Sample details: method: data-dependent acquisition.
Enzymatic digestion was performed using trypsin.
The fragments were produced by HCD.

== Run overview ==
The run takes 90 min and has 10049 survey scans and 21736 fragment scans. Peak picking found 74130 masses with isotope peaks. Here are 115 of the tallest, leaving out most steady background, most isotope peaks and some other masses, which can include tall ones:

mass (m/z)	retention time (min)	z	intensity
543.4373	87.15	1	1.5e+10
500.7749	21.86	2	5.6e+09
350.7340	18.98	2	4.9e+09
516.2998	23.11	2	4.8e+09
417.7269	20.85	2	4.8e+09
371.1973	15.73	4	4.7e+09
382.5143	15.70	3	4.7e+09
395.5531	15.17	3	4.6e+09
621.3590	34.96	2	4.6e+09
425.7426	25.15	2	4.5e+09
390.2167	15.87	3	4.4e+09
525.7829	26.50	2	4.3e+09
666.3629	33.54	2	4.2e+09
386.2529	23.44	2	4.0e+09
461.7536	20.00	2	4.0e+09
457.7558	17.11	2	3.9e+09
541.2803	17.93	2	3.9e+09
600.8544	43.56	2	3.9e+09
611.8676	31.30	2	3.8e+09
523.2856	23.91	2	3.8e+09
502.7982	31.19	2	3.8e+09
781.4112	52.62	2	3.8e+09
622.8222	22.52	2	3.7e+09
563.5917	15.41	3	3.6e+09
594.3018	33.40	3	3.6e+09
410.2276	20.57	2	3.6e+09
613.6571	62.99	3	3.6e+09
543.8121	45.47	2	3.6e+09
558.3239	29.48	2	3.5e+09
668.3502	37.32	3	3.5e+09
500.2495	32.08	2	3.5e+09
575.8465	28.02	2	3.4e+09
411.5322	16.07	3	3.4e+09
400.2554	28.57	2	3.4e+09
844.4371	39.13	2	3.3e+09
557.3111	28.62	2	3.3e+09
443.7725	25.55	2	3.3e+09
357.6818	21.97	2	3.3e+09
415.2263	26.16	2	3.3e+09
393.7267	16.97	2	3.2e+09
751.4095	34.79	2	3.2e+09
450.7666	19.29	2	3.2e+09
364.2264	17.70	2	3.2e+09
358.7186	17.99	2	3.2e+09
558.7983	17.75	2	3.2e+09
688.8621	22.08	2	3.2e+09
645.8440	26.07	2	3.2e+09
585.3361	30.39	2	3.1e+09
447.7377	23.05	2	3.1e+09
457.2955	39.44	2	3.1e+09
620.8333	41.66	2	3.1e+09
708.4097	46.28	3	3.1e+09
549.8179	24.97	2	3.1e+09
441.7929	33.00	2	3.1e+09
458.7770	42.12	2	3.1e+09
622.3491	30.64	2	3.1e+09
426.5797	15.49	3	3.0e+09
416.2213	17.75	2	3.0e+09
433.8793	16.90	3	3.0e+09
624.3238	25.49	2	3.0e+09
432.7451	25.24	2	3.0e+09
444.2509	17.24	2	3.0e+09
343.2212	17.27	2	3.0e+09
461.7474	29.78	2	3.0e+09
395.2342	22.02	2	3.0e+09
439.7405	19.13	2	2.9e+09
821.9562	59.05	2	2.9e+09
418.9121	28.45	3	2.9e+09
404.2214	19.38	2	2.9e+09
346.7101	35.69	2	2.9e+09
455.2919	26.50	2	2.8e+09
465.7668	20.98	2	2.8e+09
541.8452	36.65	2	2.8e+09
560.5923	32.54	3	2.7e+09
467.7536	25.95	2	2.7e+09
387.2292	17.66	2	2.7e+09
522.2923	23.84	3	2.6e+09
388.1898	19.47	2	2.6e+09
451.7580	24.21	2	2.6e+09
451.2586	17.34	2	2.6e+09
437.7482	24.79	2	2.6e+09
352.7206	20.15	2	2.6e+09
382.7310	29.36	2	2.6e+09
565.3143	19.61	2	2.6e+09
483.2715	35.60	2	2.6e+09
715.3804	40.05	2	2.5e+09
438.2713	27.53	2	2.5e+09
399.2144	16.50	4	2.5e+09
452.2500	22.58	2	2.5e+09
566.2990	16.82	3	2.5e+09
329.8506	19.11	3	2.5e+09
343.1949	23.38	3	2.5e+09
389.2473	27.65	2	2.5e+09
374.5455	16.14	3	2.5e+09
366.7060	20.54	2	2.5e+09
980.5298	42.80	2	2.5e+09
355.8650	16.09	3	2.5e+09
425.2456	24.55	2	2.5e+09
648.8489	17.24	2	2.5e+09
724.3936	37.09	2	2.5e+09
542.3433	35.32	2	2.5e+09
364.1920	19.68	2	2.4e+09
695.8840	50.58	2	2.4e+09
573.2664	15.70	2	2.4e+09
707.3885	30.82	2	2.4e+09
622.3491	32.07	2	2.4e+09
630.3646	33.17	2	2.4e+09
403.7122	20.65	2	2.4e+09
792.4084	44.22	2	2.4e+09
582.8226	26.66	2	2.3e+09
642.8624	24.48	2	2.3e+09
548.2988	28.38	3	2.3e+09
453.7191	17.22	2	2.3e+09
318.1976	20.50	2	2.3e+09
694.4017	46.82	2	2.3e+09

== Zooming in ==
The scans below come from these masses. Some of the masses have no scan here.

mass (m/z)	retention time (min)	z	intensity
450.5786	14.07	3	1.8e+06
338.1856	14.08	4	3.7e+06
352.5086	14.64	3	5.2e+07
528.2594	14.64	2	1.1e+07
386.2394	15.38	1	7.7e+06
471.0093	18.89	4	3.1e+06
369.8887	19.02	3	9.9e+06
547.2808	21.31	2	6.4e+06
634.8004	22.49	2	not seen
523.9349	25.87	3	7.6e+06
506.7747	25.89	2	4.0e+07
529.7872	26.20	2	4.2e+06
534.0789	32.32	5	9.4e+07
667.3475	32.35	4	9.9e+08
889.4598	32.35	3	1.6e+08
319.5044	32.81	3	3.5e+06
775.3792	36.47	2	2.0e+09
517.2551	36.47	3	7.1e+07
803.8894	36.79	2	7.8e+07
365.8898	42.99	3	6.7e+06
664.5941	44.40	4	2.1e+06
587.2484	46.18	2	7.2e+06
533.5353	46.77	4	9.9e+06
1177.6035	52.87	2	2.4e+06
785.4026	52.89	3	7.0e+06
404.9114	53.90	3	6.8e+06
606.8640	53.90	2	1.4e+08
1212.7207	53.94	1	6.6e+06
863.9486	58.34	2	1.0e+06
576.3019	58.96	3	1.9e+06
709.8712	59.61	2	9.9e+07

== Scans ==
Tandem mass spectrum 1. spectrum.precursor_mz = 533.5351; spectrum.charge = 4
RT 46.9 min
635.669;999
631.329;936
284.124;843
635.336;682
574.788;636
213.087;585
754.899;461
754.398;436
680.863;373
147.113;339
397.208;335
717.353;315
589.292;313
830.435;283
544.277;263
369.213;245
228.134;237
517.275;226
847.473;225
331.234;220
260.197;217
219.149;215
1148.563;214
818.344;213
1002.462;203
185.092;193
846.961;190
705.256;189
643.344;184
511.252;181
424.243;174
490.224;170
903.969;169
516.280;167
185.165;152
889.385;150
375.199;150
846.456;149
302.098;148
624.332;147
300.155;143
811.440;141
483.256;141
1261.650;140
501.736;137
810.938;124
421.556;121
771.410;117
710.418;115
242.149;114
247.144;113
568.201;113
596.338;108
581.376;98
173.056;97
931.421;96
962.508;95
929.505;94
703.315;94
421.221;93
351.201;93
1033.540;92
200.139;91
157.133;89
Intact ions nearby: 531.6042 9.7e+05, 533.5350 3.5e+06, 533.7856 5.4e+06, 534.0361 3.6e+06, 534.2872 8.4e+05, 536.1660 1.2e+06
Match: GGLPDALFVIDADHEHIAIK (confident)
Peak labels:
- y1, 147.113
- int(PD-CO), 185.092
- a3, 200.139
- int(PD), 213.087
- int(FV-CO), 219.149
- b3, 228.134
- int(FV), 247.144
- y2, 260.197
- int(PDA), 284.124
- int(DAL), 300.155
- int(DAD), 302.098
- y3, 331.234
- int(LPDA), 397.208
- y11+++, 421.221
- y11+++ iso1, 421.556
- y7++, 424.243
- a6, 483.256
- b6, 511.252
- y9++, 517.275
- int(PDALF), 544.277
- y10++, 574.788
- y5, 581.376
- a7, 596.338
- b7, 624.332
- y11++, 631.329
- y17+++, 635.336
- y17+++ iso1, 635.669
- int(PDALFV), 643.344
- y12++, 680.863
- y6, 710.418
- y13++, 754.398
- y13++ iso1, 754.899
- b8, 771.410
- y14++, 810.938
- y14++ iso1, 811.440
- y15++, 846.456
- y15++ iso1, 846.961
- y7, 847.473
- y16++, 903.969
- y8, 962.508
- y9, 1033.540
- y10, 1148.563
- y11, 1261.650

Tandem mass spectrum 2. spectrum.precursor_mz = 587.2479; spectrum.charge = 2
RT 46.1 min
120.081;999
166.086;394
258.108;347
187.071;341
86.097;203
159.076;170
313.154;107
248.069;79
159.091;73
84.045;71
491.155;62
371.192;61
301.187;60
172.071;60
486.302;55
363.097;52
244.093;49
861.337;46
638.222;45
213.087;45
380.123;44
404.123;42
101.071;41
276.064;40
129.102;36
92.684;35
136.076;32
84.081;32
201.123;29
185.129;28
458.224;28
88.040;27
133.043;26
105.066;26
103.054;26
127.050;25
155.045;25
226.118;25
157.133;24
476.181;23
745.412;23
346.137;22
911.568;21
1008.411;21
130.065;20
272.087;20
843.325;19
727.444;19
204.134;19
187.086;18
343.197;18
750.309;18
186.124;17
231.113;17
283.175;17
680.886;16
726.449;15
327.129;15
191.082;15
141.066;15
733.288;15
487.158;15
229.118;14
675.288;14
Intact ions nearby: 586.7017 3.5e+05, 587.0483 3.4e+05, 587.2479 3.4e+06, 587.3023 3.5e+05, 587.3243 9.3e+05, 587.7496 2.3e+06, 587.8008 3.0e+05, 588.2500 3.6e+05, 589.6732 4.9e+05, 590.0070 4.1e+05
Match: DAALSC[Carbamidomethyl]DQFF (confident)
Peak labels:
- Q-NH3 immonium, 84.045
- L/I immonium, 86.097
- a1, 88.040
- Q immonium, 101.071
- F immonium, 120.081
- C(cam) immonium, 133.043
- int(AL-CO), 157.133
- a2, 159.076
- y1, 166.086
- int(AL), 185.129
- b2, 187.071
- int(LS), 201.123
- int(DQ), 244.093
- int(SC[Carbamidomethyl]), 248.069
- b3, 258.108
- int(C[Carbamidomethyl]D), 276.064
- y2, 313.154
- a4, 343.197
- int(SC[Carbamidomethyl]D), 363.097
- b4, 371.192
- int(C[Carbamidomethyl]DQ), 404.123
- b5, 458.224
- int(LSC[Carbamidomethyl]D), 476.181
- int(SC[Carbamidomethyl]DQ), 491.155
- b7, 733.288
- b8-H2O, 843.325
- b8, 861.337
- b9, 1008.411

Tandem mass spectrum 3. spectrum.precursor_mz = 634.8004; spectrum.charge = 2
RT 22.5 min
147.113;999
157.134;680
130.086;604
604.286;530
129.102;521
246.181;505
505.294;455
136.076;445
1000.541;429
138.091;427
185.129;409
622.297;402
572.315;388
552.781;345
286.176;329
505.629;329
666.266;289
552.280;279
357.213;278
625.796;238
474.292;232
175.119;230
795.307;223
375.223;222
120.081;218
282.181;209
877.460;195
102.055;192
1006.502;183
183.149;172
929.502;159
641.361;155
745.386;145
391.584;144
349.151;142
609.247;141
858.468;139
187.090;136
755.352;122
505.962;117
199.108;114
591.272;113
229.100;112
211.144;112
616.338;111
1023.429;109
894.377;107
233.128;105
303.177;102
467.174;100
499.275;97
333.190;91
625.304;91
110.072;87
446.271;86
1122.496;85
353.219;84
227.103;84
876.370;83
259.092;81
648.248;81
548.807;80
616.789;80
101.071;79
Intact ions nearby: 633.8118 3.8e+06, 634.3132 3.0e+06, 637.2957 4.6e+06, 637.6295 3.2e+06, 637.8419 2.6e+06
Match: ALEEAGAEVEVK + an aluminium ion in place of three protons (+23.958 Da) (site open) (fairly confident)
Peak labels:
- E immonium, 102.055
- y1-H2O, 129.102
- y1-NH3, 130.086
- y1, 147.113
- a2, 157.134
- b2, 185.129
- y2, 246.181
- a3, 286.176
- y3-H2O, 357.213
- y3, 375.223
- y4, 474.292
- precursor-H2O++, 625.796
- y7, 755.352
- b8, 795.307
- b9-H2O, 876.370
- b9, 894.377
- b10, 1023.429
- b11, 1122.496

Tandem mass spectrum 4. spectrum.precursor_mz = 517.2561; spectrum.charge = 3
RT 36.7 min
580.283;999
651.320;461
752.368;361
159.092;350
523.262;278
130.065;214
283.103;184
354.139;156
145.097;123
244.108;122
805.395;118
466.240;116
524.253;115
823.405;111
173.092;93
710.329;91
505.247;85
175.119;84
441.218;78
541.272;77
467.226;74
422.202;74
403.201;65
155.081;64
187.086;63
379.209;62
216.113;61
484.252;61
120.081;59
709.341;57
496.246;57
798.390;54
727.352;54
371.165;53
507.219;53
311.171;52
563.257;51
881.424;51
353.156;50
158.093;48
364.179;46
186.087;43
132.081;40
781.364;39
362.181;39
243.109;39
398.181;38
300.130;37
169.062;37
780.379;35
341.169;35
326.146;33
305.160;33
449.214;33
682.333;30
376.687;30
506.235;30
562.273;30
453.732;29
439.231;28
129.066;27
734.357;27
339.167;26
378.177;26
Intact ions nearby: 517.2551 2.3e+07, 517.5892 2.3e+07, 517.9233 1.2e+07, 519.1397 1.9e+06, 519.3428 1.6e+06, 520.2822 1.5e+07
Match: QGNALGWATAGGSGFR (confident)
Peak labels:
- F immonium, 120.081
- int(AG), 129.066
- int(AT-CO), 145.097
- int(AT-H2O), 155.081
- a2, 158.093
- W immonium, 159.092
- b2-NH3, 169.062
- int(AT), 173.092
- y1, 175.119
- b2, 186.087
- int(GW-CO), 216.113
- int(GNA), 243.109
- int(GW), 244.108
- b3-NH3, 283.103
- b3, 300.130
- y2-NH3, 305.160
- b4-H2O, 353.156
- b4-NH3, 354.139
- y3-NH3, 362.181
- b4, 371.165
- y8++, 376.687
- y3, 379.209
- y9-H2O++, 403.201
- y4-NH3, 449.214
- y4, 466.240
- b5-NH3, 467.226
- b5, 484.252
- y10++, 505.247
- y5-NH3, 506.235
- y5, 523.262
- b6, 541.272
- y6-H2O, 562.273
- y6-NH3, 563.257
- y6, 580.283
- y7, 651.320
- b7-H2O, 709.341
- b7-NH3, 710.329
- b7, 727.352
- y8-H2O, 734.357
- y8, 752.368
- b8-H2O, 780.379
- b8-NH3, 781.364
- b8, 798.390
- y9-H2O, 805.395
- y9, 823.405
- b9-H2O, 881.424

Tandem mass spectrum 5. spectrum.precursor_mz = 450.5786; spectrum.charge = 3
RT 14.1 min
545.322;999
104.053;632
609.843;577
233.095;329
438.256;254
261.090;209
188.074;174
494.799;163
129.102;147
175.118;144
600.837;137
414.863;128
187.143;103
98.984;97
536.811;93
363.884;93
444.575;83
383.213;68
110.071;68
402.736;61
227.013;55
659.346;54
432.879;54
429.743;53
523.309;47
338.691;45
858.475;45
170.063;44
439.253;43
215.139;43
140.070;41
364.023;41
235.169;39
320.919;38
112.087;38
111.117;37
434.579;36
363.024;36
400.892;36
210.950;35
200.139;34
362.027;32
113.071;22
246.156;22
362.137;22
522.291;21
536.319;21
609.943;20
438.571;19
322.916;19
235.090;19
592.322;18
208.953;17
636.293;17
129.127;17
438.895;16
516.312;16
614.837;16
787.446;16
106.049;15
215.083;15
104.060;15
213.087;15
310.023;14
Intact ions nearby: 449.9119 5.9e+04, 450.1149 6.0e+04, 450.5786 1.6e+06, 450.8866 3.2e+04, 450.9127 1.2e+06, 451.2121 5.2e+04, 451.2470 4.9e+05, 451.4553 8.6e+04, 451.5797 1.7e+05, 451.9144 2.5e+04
Match: METIAKHRHAR (confident)
Peak labels:
- M immonium, 104.053
- H immonium, 110.071
- R-NH3 immonium, 112.087
- y1, 175.118
- int(TI-CO), 187.143
- int(AK), 200.139
- int(TI), 215.139
- a2, 233.095
- y2, 246.156
- b2, 261.090
- y5++, 338.691
- b3, 362.137
- y9+++, 363.884
- y3, 383.213
- y6++, 402.736
- y7-NH3++, 429.743
- y7++, 438.256
- precursor-H2O+++, 444.575
- y8++, 494.799
- y4-NH3, 522.291
- y9-H2O++, 536.319
- y9-NH3++, 536.811
- y9++, 545.322
- y10-H2O++, 600.837
- y10++, 609.843
- y5-NH3, 659.346
- y6-NH3, 787.446
- y7-NH3, 858.475

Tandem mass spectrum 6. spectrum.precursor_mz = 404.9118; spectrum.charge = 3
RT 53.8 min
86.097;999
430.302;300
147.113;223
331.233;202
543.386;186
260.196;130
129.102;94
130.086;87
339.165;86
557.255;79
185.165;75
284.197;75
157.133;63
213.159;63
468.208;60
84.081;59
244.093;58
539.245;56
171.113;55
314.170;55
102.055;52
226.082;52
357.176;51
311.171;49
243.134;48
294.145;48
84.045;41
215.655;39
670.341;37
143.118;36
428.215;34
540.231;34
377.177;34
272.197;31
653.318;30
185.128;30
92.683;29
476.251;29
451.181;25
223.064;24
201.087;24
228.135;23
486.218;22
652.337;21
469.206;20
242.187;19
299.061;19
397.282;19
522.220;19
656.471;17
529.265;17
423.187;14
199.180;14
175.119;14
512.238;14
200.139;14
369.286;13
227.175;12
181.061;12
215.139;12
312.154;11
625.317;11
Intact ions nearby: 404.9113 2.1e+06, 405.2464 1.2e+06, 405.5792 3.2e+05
Match: ENLEALLVALK (confident)
Peak labels:
- E-H2O immonium, 84.045
- K-NH3 immonium, 84.081
- L/I immonium, 86.097
- a1, 102.055
- y1-H2O, 129.102
- y1-NH3, 130.086
- int(VA-CO), 143.118
- y1, 147.113
- int(AL-CO), 157.133
- int(VA), 171.113
- int(AL), 185.128
- int(LV-CO), 185.165
- int(LL-CO), 199.180
- int(NL-CO), 200.139
- int(EA), 201.087
- int(LV), 213.159
- int(LE-CO), 215.139
- y4++, 215.655
- b2-H2O, 226.082
- int(LL), 227.175
- int(NL), 228.135
- y2-H2O, 242.187
- int(LE), 243.134
- b2, 244.093
- y2, 260.196
- y5++, 272.197
- int(LVA), 284.197
- int(LEA), 314.170
- y3, 331.233
- b3-H2O, 339.165
- b3, 357.176
- int(ALLV), 397.282
- int(NLEA), 428.215
- y4, 430.302
- b4-H2O, 468.208
- b4, 486.218
- a5, 529.265
- b5-H2O, 539.245
- b5-NH3, 540.231
- y5, 543.386
- b5, 557.255
- b6-NH3, 653.318
- y6, 656.471
- b6, 670.341

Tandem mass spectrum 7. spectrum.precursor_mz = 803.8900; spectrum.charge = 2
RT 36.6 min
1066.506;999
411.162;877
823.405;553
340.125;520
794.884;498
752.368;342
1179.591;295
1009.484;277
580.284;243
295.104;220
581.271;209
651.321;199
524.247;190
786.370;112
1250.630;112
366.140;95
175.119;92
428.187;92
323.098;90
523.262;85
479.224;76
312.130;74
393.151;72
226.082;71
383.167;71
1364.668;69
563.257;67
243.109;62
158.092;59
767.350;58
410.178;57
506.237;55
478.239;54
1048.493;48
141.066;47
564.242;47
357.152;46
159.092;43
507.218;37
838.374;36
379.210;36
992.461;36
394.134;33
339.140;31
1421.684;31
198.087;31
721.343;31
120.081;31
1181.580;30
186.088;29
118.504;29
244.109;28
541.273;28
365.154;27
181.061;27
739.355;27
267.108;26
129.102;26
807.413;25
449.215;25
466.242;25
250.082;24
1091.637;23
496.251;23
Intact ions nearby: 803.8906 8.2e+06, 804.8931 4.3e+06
Match: [Carbamidomethyl]-QGNALGWATAGGSGFR (doubtful)
Peak labels:
- F immonium, 120.081
- a1, 158.092
- W immonium, 159.092
- y1, 175.119
- b1, 186.088
- b2-NH3, 226.082
- b2, 243.109
- int(GW), 244.109
- b3-H2O, 339.140
- b3-NH3, 340.125
- b3, 357.152
- y3, 379.210
- b4-H2O, 410.178
- b4-NH3, 411.162
- b4, 428.187
- y4-NH3, 449.215
- y4, 466.242
- y5-NH3, 506.237
- y5, 523.262
- b5-NH3, 524.247
- b5, 541.273
- y6-NH3, 563.257
- y6, 580.284
- b6-NH3, 581.271
- y7, 651.321
- y8, 752.368
- b7-NH3, 767.350
- precursor-H2O++, 794.884
- y9, 823.405
- y10-NH3, 992.461
- y10, 1009.484
- y11-H2O, 1048.493
- y11, 1066.506
- y12, 1179.591
- y13, 1250.630
- y14, 1364.668
- y15, 1421.684

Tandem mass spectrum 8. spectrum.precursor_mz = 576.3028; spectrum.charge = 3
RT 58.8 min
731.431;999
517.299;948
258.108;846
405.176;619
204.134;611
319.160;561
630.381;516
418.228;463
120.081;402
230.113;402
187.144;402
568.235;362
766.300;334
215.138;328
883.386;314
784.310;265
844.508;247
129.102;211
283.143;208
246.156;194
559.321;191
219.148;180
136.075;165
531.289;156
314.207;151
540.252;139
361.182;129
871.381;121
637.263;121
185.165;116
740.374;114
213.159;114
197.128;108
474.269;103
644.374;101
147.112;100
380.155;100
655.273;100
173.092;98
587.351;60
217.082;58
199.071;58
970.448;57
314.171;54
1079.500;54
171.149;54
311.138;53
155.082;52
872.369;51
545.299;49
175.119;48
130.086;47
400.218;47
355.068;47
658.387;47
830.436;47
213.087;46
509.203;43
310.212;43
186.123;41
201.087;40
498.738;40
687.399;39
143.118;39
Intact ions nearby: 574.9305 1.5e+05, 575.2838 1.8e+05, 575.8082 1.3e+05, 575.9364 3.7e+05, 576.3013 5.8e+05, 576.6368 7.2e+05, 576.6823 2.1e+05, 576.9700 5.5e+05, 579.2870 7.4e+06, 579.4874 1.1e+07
Match: [Carbamidomethyl]-AEFYSEVLTIVVDGK (leaning); or AE[Carbamidomethyl]FYSEVLTIVVDGK (doubtful)
The site of the modification is ambiguous.
Peak labels, assuming the first:
- F immonium, 120.081
- y1-H2O, 129.102
- y1-NH3, 130.086
- Y immonium, 136.075
- y1, 147.112
- int(VL-CO), 185.165
- y2-H2O, 186.123
- int(LT-CO), 187.144
- int(LT-H2O), 197.128
- int(SE-H2O), 199.071
- y2, 204.134
- int(VL), 213.159
- int(LT), 215.138
- int(SE), 217.082
- a2, 230.113
- b2, 258.108
- int(FY-CO), 283.143
- int(FY), 311.138
- int(VVD), 314.171
- int(VLT), 314.207
- y3, 319.160
- y4-H2O, 400.218
- b3, 405.176
- y4, 418.228
- y5, 517.299
- b4, 568.235
- y6, 630.381
- b5-H2O, 637.263
- b5, 655.273
- y7, 731.431
- b6-H2O, 766.300
- b6, 784.310
- y8, 844.508
- b7, 883.386
- b9-H2O, 1079.500

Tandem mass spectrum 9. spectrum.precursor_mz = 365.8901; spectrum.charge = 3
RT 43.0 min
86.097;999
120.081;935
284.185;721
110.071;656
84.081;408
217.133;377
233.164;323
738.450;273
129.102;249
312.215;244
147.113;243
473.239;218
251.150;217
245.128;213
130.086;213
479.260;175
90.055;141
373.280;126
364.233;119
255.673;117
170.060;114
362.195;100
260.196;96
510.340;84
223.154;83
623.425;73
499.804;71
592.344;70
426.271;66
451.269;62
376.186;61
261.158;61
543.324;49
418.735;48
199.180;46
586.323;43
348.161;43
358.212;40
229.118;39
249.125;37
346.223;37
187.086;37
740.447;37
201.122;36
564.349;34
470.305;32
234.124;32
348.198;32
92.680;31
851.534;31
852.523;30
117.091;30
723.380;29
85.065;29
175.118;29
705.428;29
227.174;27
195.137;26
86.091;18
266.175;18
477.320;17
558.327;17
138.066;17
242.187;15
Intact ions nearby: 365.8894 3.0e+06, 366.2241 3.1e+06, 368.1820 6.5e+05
Match: PFIDLHLLK (confident)
Peak labels:
- K-NH3 immonium, 84.081
- L/I immonium, 86.097
- H immonium, 110.071
- F immonium, 120.081
- y1-H2O, 129.102
- y1-NH3, 130.086
- y1, 147.113
- int(LL-CO), 199.180
- int(ID-CO), 201.122
- a2, 217.133
- int(LH-CO), 223.154
- int(LL), 227.174
- int(ID), 229.118
- int(FI-CO), 233.164
- y2-H2O, 242.187
- b2, 245.128
- int(LH), 251.150
- y4++, 255.673
- y2, 260.196
- int(FI), 261.158
- y5++, 312.215
- b3, 358.212
- b6++, 362.195
- int(LHL), 364.233
- y3, 373.280
- int(FID), 376.186
- b7++, 418.735
- y7++, 426.271
- b4, 473.239
- int(LHLL), 477.320
- int(IDLH), 479.260
- y8++, 499.804
- y4, 510.340
- a5, 558.327
- b5, 586.323
- y5, 623.425
- b6, 723.380
- y6, 738.450
- y7, 851.534

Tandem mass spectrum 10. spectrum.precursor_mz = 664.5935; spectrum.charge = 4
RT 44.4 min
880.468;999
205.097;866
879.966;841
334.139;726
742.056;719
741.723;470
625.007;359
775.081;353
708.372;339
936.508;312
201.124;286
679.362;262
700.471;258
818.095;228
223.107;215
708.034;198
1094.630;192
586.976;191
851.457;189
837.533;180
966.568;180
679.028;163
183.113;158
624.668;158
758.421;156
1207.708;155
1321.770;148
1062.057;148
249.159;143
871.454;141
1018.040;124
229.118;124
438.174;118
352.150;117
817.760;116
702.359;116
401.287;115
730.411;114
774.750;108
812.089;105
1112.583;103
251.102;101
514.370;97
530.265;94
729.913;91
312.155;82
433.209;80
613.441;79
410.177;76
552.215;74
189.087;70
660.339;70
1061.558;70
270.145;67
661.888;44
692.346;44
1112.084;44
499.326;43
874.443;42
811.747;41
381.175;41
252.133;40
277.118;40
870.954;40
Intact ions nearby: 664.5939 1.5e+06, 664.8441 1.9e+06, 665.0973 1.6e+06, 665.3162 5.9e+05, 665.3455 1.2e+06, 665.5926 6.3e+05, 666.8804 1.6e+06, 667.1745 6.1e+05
Match: GFEVTSYIGGEGHNLQEHSVILIR (confident)
Peak labels:
- int(VT-H2O), 183.113
- int(TS), 189.087
- int(VT), 201.124
- b2, 205.097
- int(SY-CO), 223.107
- int(EV), 229.118
- int(SY), 251.102
- int(FE), 277.118
- b3, 334.139
- int(TSY), 352.150
- y3, 401.287
- b4, 433.209
- int(EGHN), 438.174
- y4, 514.370
- y16+++, 586.976
- y5, 613.441
- y17+++, 624.668
- precursor-NH3++++, 660.339
- y18+++, 679.028
- y18+++ iso1, 679.362
- y6, 700.471
- y19+++, 708.034
- y19+++ iso1, 708.372
- y12++, 729.913
- y12++ iso1, 730.411
- y20+++, 741.723
- y20+++ iso1, 742.056
- y13++, 758.421
- y21+++, 774.750
- y22+++, 817.760
- y22+++ iso1, 818.095
- y7, 837.533
- y15++, 851.457
- y16-H2O++, 870.954
- y16-NH3++, 871.454
- y16++, 879.966
- y16++ iso1, 880.468
- y17++, 936.508
- y8, 966.568
- y18++, 1018.040
- y19++, 1061.558
- y19++ iso1, 1062.057
- y9, 1094.630
- y20++, 1112.084
- y20++ iso1, 1112.583
- y10, 1207.708
- y11, 1321.770

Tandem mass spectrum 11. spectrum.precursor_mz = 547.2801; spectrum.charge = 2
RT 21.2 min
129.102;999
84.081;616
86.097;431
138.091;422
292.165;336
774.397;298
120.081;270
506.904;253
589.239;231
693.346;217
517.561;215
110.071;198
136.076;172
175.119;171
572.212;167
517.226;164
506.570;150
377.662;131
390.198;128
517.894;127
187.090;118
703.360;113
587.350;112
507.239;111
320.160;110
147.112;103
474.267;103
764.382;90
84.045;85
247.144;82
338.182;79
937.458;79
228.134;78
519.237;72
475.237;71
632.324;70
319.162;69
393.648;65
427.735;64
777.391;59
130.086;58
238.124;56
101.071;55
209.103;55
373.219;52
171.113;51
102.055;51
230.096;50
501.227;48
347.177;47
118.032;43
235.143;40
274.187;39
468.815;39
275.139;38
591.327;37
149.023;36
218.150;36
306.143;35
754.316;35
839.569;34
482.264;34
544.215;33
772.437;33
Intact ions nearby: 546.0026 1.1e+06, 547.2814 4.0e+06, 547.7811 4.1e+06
Match: [Carbamidomethyl]-VYAAIEAGDK (fairly confident)
Peak labels:
- E-H2O immonium, 84.045
- K-NH3 immonium, 84.081
- L/I immonium, 86.097
- E immonium, 102.055
- a1, 129.102
- y1-NH3, 130.086
- Y immonium, 136.076
- y1, 147.112
- a2, 292.165
- int(YAA), 306.143
- y3, 319.162
- b2, 320.160
- y4, 390.198
- y5-H2O, 501.227
- y5, 519.237
- y6, 632.324
- y7, 703.360
- y8, 774.397
- y9, 937.458

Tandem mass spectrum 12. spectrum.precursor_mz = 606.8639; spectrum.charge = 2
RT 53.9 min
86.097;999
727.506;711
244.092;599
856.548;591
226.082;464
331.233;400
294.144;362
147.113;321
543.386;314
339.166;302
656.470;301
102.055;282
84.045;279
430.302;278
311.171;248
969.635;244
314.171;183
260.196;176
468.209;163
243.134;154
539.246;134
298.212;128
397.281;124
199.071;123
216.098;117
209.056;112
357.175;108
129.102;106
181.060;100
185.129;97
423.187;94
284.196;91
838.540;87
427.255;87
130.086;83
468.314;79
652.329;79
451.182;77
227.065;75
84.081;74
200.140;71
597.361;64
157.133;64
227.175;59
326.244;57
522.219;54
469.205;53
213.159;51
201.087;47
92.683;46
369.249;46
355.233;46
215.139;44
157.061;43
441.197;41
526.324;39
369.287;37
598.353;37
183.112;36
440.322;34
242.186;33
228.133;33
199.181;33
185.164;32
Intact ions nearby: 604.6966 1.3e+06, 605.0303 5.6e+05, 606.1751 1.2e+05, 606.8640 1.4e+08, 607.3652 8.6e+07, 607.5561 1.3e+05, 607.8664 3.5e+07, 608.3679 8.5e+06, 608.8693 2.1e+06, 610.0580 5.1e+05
The same neutral mass as scan 6, at another charge and at about the same time. Shared peaks include scan 6's b2, b3, y1, y2, y3, y4, y5 and y6.
Match: ENLEALLVALK (confident)
Peak labels:
- E-H2O immonium, 84.045
- K-NH3 immonium, 84.081
- L/I immonium, 86.097
- a1, 102.055
- y1-H2O, 129.102
- y1-NH3, 130.086
- y1, 147.113
- int(AL-CO), 157.133
- int(AL), 185.129
- int(LV-CO), 185.164
- int(LL-CO), 199.181
- int(NL-CO), 200.140
- int(EA), 201.087
- int(LV), 213.159
- int(LE-CO), 215.139
- a2, 216.098
- b2-H2O, 226.082
- b2-NH3, 227.065
- int(LL), 227.175
- int(NL), 228.133
- y2-H2O, 242.186
- int(LE), 243.134
- b2, 244.092
- y2, 260.196
- int(LVA), 284.196
- int(ALL), 298.212
- int(LEA), 314.171
- int(LLV), 326.244
- y3, 331.233
- b3-H2O, 339.166
- b3, 357.175
- int(ALLV), 397.281
- int(LEAL), 427.255
- y4, 430.302
- b4-H2O, 468.209
- b5-H2O, 539.246
- y5, 543.386
- precursor-NH3++, 598.353
- b6-H2O, 652.329
- y6, 656.470
- y7, 727.506
- y8-H2O, 838.540
- y8, 856.548
- y9, 969.635

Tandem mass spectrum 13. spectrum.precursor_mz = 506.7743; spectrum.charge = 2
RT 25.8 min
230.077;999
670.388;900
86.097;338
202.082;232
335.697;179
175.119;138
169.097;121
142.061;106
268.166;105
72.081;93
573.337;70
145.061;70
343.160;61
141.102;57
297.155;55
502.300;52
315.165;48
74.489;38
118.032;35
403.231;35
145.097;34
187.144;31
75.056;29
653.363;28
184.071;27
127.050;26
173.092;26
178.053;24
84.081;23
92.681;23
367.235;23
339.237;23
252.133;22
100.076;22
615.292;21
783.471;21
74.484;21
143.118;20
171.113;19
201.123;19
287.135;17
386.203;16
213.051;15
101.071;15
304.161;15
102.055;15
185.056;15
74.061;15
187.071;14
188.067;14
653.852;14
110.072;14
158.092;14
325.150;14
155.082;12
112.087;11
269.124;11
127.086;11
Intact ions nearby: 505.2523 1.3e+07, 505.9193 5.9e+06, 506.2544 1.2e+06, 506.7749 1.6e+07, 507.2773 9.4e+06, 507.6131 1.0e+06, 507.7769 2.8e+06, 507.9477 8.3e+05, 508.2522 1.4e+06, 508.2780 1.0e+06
Match: [Carbamidomethyl]-DGIPAVVER (tentative); or D[Carbamidomethyl]GIPAVVER (doubtful)
The site of the modification is ambiguous.
Peak labels, assuming the first:
- V immonium, 72.081
- L/I immonium, 86.097
- E immonium, 102.055
- R-NH3 immonium, 112.087
- int(PA-CO), 141.102
- int(GI-CO), 143.118
- a1, 145.061
- y1-NH3, 158.092
- int(PA), 169.097
- int(GI), 171.113
- y1, 175.119
- a2, 202.082
- b2, 230.077
- int(GIP), 268.166
- y2-NH3, 287.135
- y2, 304.161
- a3, 315.165
- b3-H2O, 325.150
- y6++, 335.697
- b3, 343.160
- int(PAVV), 367.235
- y3-NH3, 386.203
- y3, 403.231
- y4, 502.300
- y5, 573.337
- y6-NH3, 653.363
- y6, 670.388
- y7, 783.471

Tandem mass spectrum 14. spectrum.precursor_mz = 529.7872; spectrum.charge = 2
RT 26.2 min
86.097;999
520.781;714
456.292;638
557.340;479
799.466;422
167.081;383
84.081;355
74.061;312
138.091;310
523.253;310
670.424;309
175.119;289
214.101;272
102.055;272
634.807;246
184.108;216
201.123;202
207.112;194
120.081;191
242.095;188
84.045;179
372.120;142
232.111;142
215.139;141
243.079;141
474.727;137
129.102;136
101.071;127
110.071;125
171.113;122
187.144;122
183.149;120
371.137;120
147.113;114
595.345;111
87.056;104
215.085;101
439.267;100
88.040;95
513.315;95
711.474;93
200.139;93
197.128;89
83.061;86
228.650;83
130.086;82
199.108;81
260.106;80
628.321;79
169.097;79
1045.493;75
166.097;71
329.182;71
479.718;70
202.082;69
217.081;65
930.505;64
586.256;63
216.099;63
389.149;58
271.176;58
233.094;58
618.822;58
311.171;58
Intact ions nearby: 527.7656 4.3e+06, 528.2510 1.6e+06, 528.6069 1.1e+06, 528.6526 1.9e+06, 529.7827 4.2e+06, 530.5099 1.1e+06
Match: QMEITPAIR (confident)
Peak labels:
- T immonium, 74.061
- E-H2O immonium, 84.045
- L/I immonium, 86.097
- a1, 101.071
- E immonium, 102.055
- int(PA), 169.097
- int(TP-CO), 171.113
- y1, 175.119
- int(IT-CO), 187.144
- int(IT-H2O), 197.128
- int(TP), 199.108
- int(IT), 215.139
- y4++, 228.650
- a2, 232.111
- b2-H2O, 242.095
- b2-NH3, 243.079
- b2, 260.106
- y2-NH3, 271.176
- b3-H2O, 371.137
- b3-NH3, 372.120
- b3, 389.149
- y4-NH3, 439.267
- y4, 456.292
- precursor-H2O++, 520.781
- y5, 557.340
- b5-NH3, 586.256
- y6, 670.424
- y7, 799.466
- y8, 930.505

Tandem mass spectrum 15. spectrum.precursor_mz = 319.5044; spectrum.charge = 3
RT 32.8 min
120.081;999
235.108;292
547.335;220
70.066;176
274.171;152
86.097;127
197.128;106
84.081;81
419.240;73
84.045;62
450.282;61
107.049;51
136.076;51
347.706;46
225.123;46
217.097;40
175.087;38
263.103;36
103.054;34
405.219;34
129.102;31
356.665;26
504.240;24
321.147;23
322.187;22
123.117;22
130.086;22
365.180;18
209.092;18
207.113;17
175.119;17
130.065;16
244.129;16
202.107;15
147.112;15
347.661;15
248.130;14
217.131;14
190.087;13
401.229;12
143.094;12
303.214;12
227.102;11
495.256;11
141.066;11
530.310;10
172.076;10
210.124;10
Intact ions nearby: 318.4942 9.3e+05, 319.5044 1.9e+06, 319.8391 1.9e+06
Match: FDFPFRK (confident)
Peak labels:
- P immonium, 70.066
- K-NH3 immonium, 84.081
- F immonium, 120.081
- y1-H2O, 129.102
- y1-NH3, 130.086
- y1, 147.112
- y3-NH3++, 217.131
- a2, 235.108
- b2, 263.103
- y4++, 274.171
- y2, 303.214
- y5++, 347.706
- int(PFR), 401.229
- y6++, 405.219
- y3, 450.282
- y4-NH3, 530.310
- y4, 547.335

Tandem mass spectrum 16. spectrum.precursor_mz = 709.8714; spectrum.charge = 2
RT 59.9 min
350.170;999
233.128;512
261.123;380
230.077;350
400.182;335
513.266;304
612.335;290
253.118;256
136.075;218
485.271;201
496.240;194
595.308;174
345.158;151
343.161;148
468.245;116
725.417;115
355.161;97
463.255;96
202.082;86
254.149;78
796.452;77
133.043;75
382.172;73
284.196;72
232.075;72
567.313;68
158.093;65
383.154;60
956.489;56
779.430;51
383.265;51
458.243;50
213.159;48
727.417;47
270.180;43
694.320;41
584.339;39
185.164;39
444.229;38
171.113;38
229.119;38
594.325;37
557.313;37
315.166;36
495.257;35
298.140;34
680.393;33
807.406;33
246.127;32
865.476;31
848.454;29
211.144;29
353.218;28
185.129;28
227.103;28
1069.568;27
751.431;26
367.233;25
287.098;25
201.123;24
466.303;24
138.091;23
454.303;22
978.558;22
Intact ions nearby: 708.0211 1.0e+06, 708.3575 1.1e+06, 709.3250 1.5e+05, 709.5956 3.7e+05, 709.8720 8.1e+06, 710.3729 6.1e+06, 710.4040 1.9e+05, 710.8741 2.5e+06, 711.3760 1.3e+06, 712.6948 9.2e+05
Match: GD[Carbamidomethyl]LGLVIAC[Carbamidomethyl]LPYA (tentative); or [Carbamidomethyl]-GDLGLVIAC[Carbamidomethyl]LPYA (doubtful)
The site of the modification is ambiguous.
Peak labels, assuming the first:
- C(cam) immonium, 133.043
- Y immonium, 136.075
- int(LG), 171.113
- int(IA), 185.129
- int(LV-CO), 185.164
- a2, 202.082
- int(LP), 211.144
- int(LV), 213.159
- b2, 230.077
- int(AC[Carbamidomethyl]), 232.075
- int(PY-CO), 233.128
- y2, 253.118
- int(PY), 261.123
- int(GLV), 270.180
- int(LGL), 284.196
- a3, 315.166
- b3, 343.161
- int(IAC[Carbamidomethyl]), 345.158
- y3, 350.170
- b4-H2O, 382.172
- int(LGLV), 383.265
- b4, 400.182
- int(VIAC[Carbamidomethyl]), 444.229
- int(IAC[Carbamidomethyl]L), 458.243
- y4, 463.255
- a5, 485.271
- b5-H2O, 495.257
- b5, 513.266
- a6, 584.339
- b6-H2O, 594.325
- b6, 612.335
- y6, 694.320
- b7, 725.417
- b8, 796.452
- y7, 807.406
- b9, 956.489
- b10, 1069.568

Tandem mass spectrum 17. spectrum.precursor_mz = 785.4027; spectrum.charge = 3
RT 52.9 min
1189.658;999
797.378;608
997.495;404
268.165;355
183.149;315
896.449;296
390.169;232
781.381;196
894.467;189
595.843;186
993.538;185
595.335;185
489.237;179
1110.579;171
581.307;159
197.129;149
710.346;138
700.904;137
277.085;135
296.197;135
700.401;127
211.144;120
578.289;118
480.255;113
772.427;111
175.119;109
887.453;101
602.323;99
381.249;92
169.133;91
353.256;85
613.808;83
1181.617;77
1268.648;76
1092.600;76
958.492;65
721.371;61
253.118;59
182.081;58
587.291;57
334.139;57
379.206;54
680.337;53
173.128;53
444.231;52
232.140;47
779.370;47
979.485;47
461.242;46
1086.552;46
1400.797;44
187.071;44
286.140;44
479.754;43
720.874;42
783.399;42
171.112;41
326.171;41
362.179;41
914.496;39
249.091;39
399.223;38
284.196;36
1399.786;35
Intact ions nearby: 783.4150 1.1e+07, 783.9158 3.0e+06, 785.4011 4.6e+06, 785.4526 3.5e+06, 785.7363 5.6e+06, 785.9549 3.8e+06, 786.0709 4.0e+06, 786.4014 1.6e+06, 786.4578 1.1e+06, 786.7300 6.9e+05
Match: M[Oxidation]ELVLK[Acetyl]DAQSALTVSETTFGR (confident)
Peak labels:
- y1, 175.119
- int(DA), 187.071
- y2, 232.140
- a2, 249.091
- b2, 277.085
- int(LK[Acetyl]), 284.196
- int(K[Acetyl]D), 286.140
- b3-CH4SO, 326.171
- a3, 362.179
- y3, 379.206
- b3, 390.169
- int(LK[Acetyl]D), 399.223
- b7++, 444.231
- a4, 461.242
- b8++, 479.754
- y4, 480.255
- b4, 489.237
- b10-H2O++, 578.289
- y5, 581.307
- b10++, 587.291
- b5, 602.323
- b11-H2O++, 613.808
- y6, 710.346
- b13-H2O++, 720.874
- b13-NH3++, 721.371
- b6, 772.427
- y7-H2O, 779.370
- y7, 797.378
- b7, 887.453
- y8, 896.449
- b8, 958.492
- y9-H2O, 979.485
- y9, 997.495
- b9, 1086.552
- y10, 1110.579
- y11, 1181.617
- y12, 1268.648

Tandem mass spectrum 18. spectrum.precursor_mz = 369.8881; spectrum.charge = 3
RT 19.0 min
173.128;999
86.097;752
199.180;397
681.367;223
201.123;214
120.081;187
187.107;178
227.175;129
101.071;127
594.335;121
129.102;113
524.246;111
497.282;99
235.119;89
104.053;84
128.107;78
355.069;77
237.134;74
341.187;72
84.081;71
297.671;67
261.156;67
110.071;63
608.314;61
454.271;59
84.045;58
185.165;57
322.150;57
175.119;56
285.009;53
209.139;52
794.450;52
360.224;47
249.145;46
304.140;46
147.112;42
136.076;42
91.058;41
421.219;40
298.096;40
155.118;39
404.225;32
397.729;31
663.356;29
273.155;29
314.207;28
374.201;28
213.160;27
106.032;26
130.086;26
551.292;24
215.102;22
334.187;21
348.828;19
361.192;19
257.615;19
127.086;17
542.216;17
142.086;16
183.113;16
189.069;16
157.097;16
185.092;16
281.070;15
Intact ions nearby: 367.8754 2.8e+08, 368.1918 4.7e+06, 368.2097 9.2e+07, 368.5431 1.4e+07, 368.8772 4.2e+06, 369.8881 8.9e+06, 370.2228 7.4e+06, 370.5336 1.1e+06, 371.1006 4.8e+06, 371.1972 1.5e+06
Match: TVLISPHVNK (confident)
Peak labels:
- K-NH3 immonium, 84.081
- L/I immonium, 86.097
- H immonium, 110.071
- y1-H2O, 129.102
- y1-NH3, 130.086
- y1, 147.112
- int(SP-CO), 157.097
- a2, 173.128
- b2-H2O, 183.113
- int(SP), 185.092
- int(VL-CO), 185.165
- int(LI-CO), 199.180
- b2, 201.123
- int(HV-CO), 209.139
- int(VL), 213.160
- int(LI), 227.175
- int(PH), 235.119
- int(HV), 237.134
- y4++, 249.145
- y2, 261.156
- y5++, 297.671
- int(SPH-H2O), 304.140
- b3, 314.207
- int(SPH), 322.150
- int(PHV), 334.187
- y6++, 341.187
- y3, 360.224
- y7++, 397.729
- int(SPHV), 421.219
- y8++, 454.271
- y4, 497.282
- y5, 594.335
- y6-H2O, 663.356
- y6, 681.367
- y7, 794.450

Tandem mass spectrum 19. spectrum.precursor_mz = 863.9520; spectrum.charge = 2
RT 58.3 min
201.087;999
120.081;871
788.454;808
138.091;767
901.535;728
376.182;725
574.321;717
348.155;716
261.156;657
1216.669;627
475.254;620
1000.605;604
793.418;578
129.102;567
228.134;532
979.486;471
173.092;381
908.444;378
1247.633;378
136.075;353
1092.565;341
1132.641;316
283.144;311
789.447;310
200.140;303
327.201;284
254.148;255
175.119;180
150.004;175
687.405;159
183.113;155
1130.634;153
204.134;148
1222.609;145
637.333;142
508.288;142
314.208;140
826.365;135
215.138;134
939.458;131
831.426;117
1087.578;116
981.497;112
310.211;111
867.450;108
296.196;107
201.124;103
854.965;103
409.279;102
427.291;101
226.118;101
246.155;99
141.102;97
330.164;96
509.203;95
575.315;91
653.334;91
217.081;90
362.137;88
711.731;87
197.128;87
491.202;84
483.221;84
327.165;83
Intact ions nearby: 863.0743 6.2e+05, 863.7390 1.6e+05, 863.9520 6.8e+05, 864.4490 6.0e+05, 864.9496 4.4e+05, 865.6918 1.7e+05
Match: AEFYSEVLTIVVD[Carbamidomethyl]GK (doubtful); or AEFYSEVLTIVVDGK[Carbamidomethyl] (doubtful)
The site of the modification is ambiguous.
Peak labels, assuming the first:
- F immonium, 120.081
- y1-H2O, 129.102
- Y immonium, 136.075
- a2, 173.092
- int(LT-H2O), 197.128
- b2, 201.087
- y2, 204.134
- int(LT), 215.138
- int(SE), 217.081
- int(VLT-H2O), 296.196
- int(VLT), 314.208
- b3, 348.155
- y3, 376.182
- int(VLTI), 427.291
- y4, 475.254
- y5, 574.321
- y6, 687.405
- y7, 788.454
- b7, 826.365
- y8, 901.535
- b8, 939.458
- y9, 1000.605
- y11, 1216.669

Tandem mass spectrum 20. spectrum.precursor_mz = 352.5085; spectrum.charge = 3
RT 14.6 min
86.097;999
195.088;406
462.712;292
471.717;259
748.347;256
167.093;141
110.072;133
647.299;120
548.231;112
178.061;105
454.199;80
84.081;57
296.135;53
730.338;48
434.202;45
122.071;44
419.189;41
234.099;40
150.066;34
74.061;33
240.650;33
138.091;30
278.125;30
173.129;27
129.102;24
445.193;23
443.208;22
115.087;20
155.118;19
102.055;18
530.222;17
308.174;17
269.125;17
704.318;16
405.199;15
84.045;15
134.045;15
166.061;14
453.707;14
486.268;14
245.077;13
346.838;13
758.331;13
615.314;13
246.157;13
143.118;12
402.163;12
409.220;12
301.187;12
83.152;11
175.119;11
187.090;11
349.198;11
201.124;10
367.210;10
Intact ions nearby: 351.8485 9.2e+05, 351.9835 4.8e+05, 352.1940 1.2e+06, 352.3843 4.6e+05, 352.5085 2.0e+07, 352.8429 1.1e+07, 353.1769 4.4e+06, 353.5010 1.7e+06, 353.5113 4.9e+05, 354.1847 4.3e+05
Match: IGHTVERED (confident)
Peak labels:
- T immonium, 74.061
- E-H2O immonium, 84.045
- L/I immonium, 86.097
- E immonium, 102.055
- H immonium, 110.072
- y1, 134.045
- a2, 143.118
- int(GH-CO), 167.093
- int(TV-CO), 173.129
- int(GH), 195.088
- int(TV), 201.124
- y2-H2O, 245.077
- int(GHT-H2O), 278.125
- int(GHT), 296.135
- b3, 308.174
- y3-NH3, 402.163
- b4, 409.220
- y3, 419.189
- y7-H2O++, 434.202
- y7++, 443.208
- y8-H2O++, 462.712
- y8++, 471.717
- int(TVER), 486.268
- y4-H2O, 530.222
- y4, 548.231
- y5, 647.299
- y6-H2O, 730.338
- y6, 748.347

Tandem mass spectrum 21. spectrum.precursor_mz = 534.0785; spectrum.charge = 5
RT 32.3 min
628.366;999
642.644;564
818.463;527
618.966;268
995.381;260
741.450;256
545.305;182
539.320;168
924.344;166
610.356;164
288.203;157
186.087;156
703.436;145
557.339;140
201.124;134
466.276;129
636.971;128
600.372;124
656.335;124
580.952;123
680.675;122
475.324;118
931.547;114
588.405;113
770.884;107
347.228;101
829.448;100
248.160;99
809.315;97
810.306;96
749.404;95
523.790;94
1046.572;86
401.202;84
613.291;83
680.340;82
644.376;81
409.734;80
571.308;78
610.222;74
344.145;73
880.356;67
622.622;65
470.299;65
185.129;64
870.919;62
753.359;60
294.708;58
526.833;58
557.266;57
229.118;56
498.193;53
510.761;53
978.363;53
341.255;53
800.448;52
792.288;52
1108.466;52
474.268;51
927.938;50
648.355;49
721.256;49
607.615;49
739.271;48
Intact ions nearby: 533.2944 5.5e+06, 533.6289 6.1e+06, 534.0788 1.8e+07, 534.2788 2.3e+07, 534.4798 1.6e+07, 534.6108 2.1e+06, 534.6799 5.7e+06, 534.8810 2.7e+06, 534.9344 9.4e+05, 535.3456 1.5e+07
Match: KVLESAIANAEHNDGADIDDLKVTK (confident)
Peak labels:
- int(AI), 185.129
- int(AN), 186.087
- int(VT), 201.124
- int(DI), 229.118
- y2, 248.160
- y5++, 294.708
- b3, 341.255
- int(DID), 344.145
- y3, 347.228
- int(LESA), 401.202
- y7++, 409.734
- y8++, 466.276
- b4, 470.299
- y4, 475.324
- y9++, 523.790
- b5-H2O, 539.320
- y16+++, 580.952
- y5, 588.405
- a6, 600.372
- b6-H2O, 610.356
- y17+++, 618.966
- b6, 628.366
- y18+++, 642.644
- y19+++, 680.340
- y19+++ iso1, 680.675
- y6, 703.436
- b7, 741.450
- y14++, 770.884
- y7-H2O, 800.448
- y7, 818.463
- y16++, 870.919
- y17++, 927.938
- y8, 931.547
- y9, 1046.572

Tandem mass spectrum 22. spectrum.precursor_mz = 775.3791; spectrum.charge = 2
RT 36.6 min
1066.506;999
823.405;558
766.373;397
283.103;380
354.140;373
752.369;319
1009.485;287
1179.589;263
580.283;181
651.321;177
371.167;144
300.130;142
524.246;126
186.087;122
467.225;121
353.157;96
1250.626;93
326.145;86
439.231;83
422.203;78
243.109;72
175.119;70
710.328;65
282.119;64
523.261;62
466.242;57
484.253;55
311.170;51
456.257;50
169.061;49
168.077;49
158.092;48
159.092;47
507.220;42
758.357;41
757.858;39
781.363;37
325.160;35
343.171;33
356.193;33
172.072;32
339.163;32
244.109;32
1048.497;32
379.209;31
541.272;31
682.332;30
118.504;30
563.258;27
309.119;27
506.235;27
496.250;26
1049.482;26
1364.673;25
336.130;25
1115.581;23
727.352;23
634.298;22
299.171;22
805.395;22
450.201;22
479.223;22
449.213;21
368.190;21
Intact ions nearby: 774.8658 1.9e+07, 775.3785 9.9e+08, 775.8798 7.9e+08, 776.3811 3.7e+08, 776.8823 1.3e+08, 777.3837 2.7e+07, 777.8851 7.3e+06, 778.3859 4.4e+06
The same neutral mass as scan 4, in a different charge state and at about the same time. Recurring here: scan 4's y1, y3, y4, y5, y6, y7, y8 and y9.
Match: QGNALGWATAGGSGFR (confident)
Peak labels:
- a2, 158.092
- W immonium, 159.092
- b2-H2O, 168.077
- b2-NH3, 169.061
- int(GN), 172.072
- y1, 175.119
- b2, 186.087
- int(GNA), 243.109
- int(GW), 244.109
- b3-H2O, 282.119
- b3-NH3, 283.103
- int(NAL), 299.171
- b3, 300.130
- a4, 343.171
- b4-H2O, 353.157
- b4-NH3, 354.140
- int(GNAL), 356.193
- b4, 371.167
- y3, 379.209
- y4-NH3, 449.213
- a5, 456.257
- y4, 466.242
- b5-NH3, 467.225
- b5, 484.253
- y5-NH3, 506.235
- y5, 523.261
- b6-NH3, 524.246
- b6, 541.272
- y6-NH3, 563.258
- y6, 580.283
- y7-NH3, 634.298
- y7, 651.321
- b7-NH3, 710.328
- b7, 727.352
- y8, 752.369
- precursor-H2O++, 766.373
- b8-NH3, 781.363
- y9-H2O, 805.395
- y9, 823.405
- y10, 1009.485
- y11-H2O, 1048.497
- y11-NH3, 1049.482
- y11, 1066.506
- y12, 1179.589
- y13, 1250.626
- y14, 1364.673

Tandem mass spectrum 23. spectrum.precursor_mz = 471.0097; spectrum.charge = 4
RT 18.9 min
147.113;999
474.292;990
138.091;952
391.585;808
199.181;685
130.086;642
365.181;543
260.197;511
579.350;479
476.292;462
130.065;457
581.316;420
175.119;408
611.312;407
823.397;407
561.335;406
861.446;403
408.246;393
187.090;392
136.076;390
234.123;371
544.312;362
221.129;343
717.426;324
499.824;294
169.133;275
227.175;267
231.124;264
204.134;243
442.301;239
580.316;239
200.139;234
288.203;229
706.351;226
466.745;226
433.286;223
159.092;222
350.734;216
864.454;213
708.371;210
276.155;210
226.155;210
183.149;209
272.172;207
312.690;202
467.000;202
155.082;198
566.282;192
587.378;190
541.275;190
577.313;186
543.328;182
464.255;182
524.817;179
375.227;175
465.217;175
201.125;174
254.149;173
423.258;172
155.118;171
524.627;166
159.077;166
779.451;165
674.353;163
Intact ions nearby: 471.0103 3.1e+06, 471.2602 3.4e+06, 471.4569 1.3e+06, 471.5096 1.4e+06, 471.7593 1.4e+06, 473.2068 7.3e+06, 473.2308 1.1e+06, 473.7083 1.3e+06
Match: NFGKHPVTPWGVQTKGK (fairly confident)
Peak labels:
- y1-NH3, 130.086
- y1, 147.113
- W immonium, 159.092
- y2, 204.134
- a2, 234.123
- y5-H2O, 543.328
- y5-NH3, 544.312
- y5, 561.335
- b5-H2O, 566.282
- b11++, 611.312
- y7, 717.426

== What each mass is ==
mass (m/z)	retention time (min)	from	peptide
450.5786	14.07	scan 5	METIAKHRHAR
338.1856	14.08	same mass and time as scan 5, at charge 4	METIAKHRHAR
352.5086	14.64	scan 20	IGHTVERED
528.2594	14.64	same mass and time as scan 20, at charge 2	IGHTVERED
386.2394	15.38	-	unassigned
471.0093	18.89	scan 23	NFGKHPVTPWGVQTKGK
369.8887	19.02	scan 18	TVLISPHVNK
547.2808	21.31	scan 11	[Carbamidomethyl]-VYAAIEAGDK
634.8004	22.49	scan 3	ALEEAGAEVEVK and an aluminium ion in place of three protons (+23.958 Da), position not fixed by the fragments
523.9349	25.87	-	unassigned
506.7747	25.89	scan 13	[Carbamidomethyl]-DGIPAVVER (uncertain)
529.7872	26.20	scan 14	QMEITPAIR
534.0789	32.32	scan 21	KVLESAIANAEHNDGADIDDLKVTK
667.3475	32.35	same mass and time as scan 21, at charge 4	KVLESAIANAEHNDGADIDDLKVTK
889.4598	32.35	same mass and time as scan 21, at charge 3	KVLESAIANAEHNDGADIDDLKVTK
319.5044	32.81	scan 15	FDFPFRK
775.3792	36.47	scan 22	QGNALGWATAGGSGFR
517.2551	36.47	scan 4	QGNALGWATAGGSGFR
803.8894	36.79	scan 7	[Carbamidomethyl]-QGNALGWATAGGSGFR (only a guess)
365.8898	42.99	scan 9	PFIDLHLLK
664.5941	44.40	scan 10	GFEVTSYIGGEGHNLQEHSVILIR
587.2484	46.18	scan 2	DAALSC[Carbamidomethyl]DQFF
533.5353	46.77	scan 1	GGLPDALFVIDADHEHIAIK
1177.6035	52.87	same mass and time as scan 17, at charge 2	M[Oxidation]ELVLK[Acetyl]DAQSALTVSETTFGR
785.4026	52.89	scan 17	M[Oxidation]ELVLK[Acetyl]DAQSALTVSETTFGR
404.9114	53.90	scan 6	ENLEALLVALK
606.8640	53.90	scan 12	ENLEALLVALK
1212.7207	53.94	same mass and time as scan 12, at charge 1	ENLEALLVALK
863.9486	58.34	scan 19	AEFYSEVLTIVVD[Carbamidomethyl]GK (only a guess)
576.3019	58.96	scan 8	[Carbamidomethyl]-AEFYSEVLTIVVDGK (uncertain)
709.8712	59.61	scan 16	GD[Carbamidomethyl]LGLVIAC[Carbamidomethyl]LPYA (only a guess)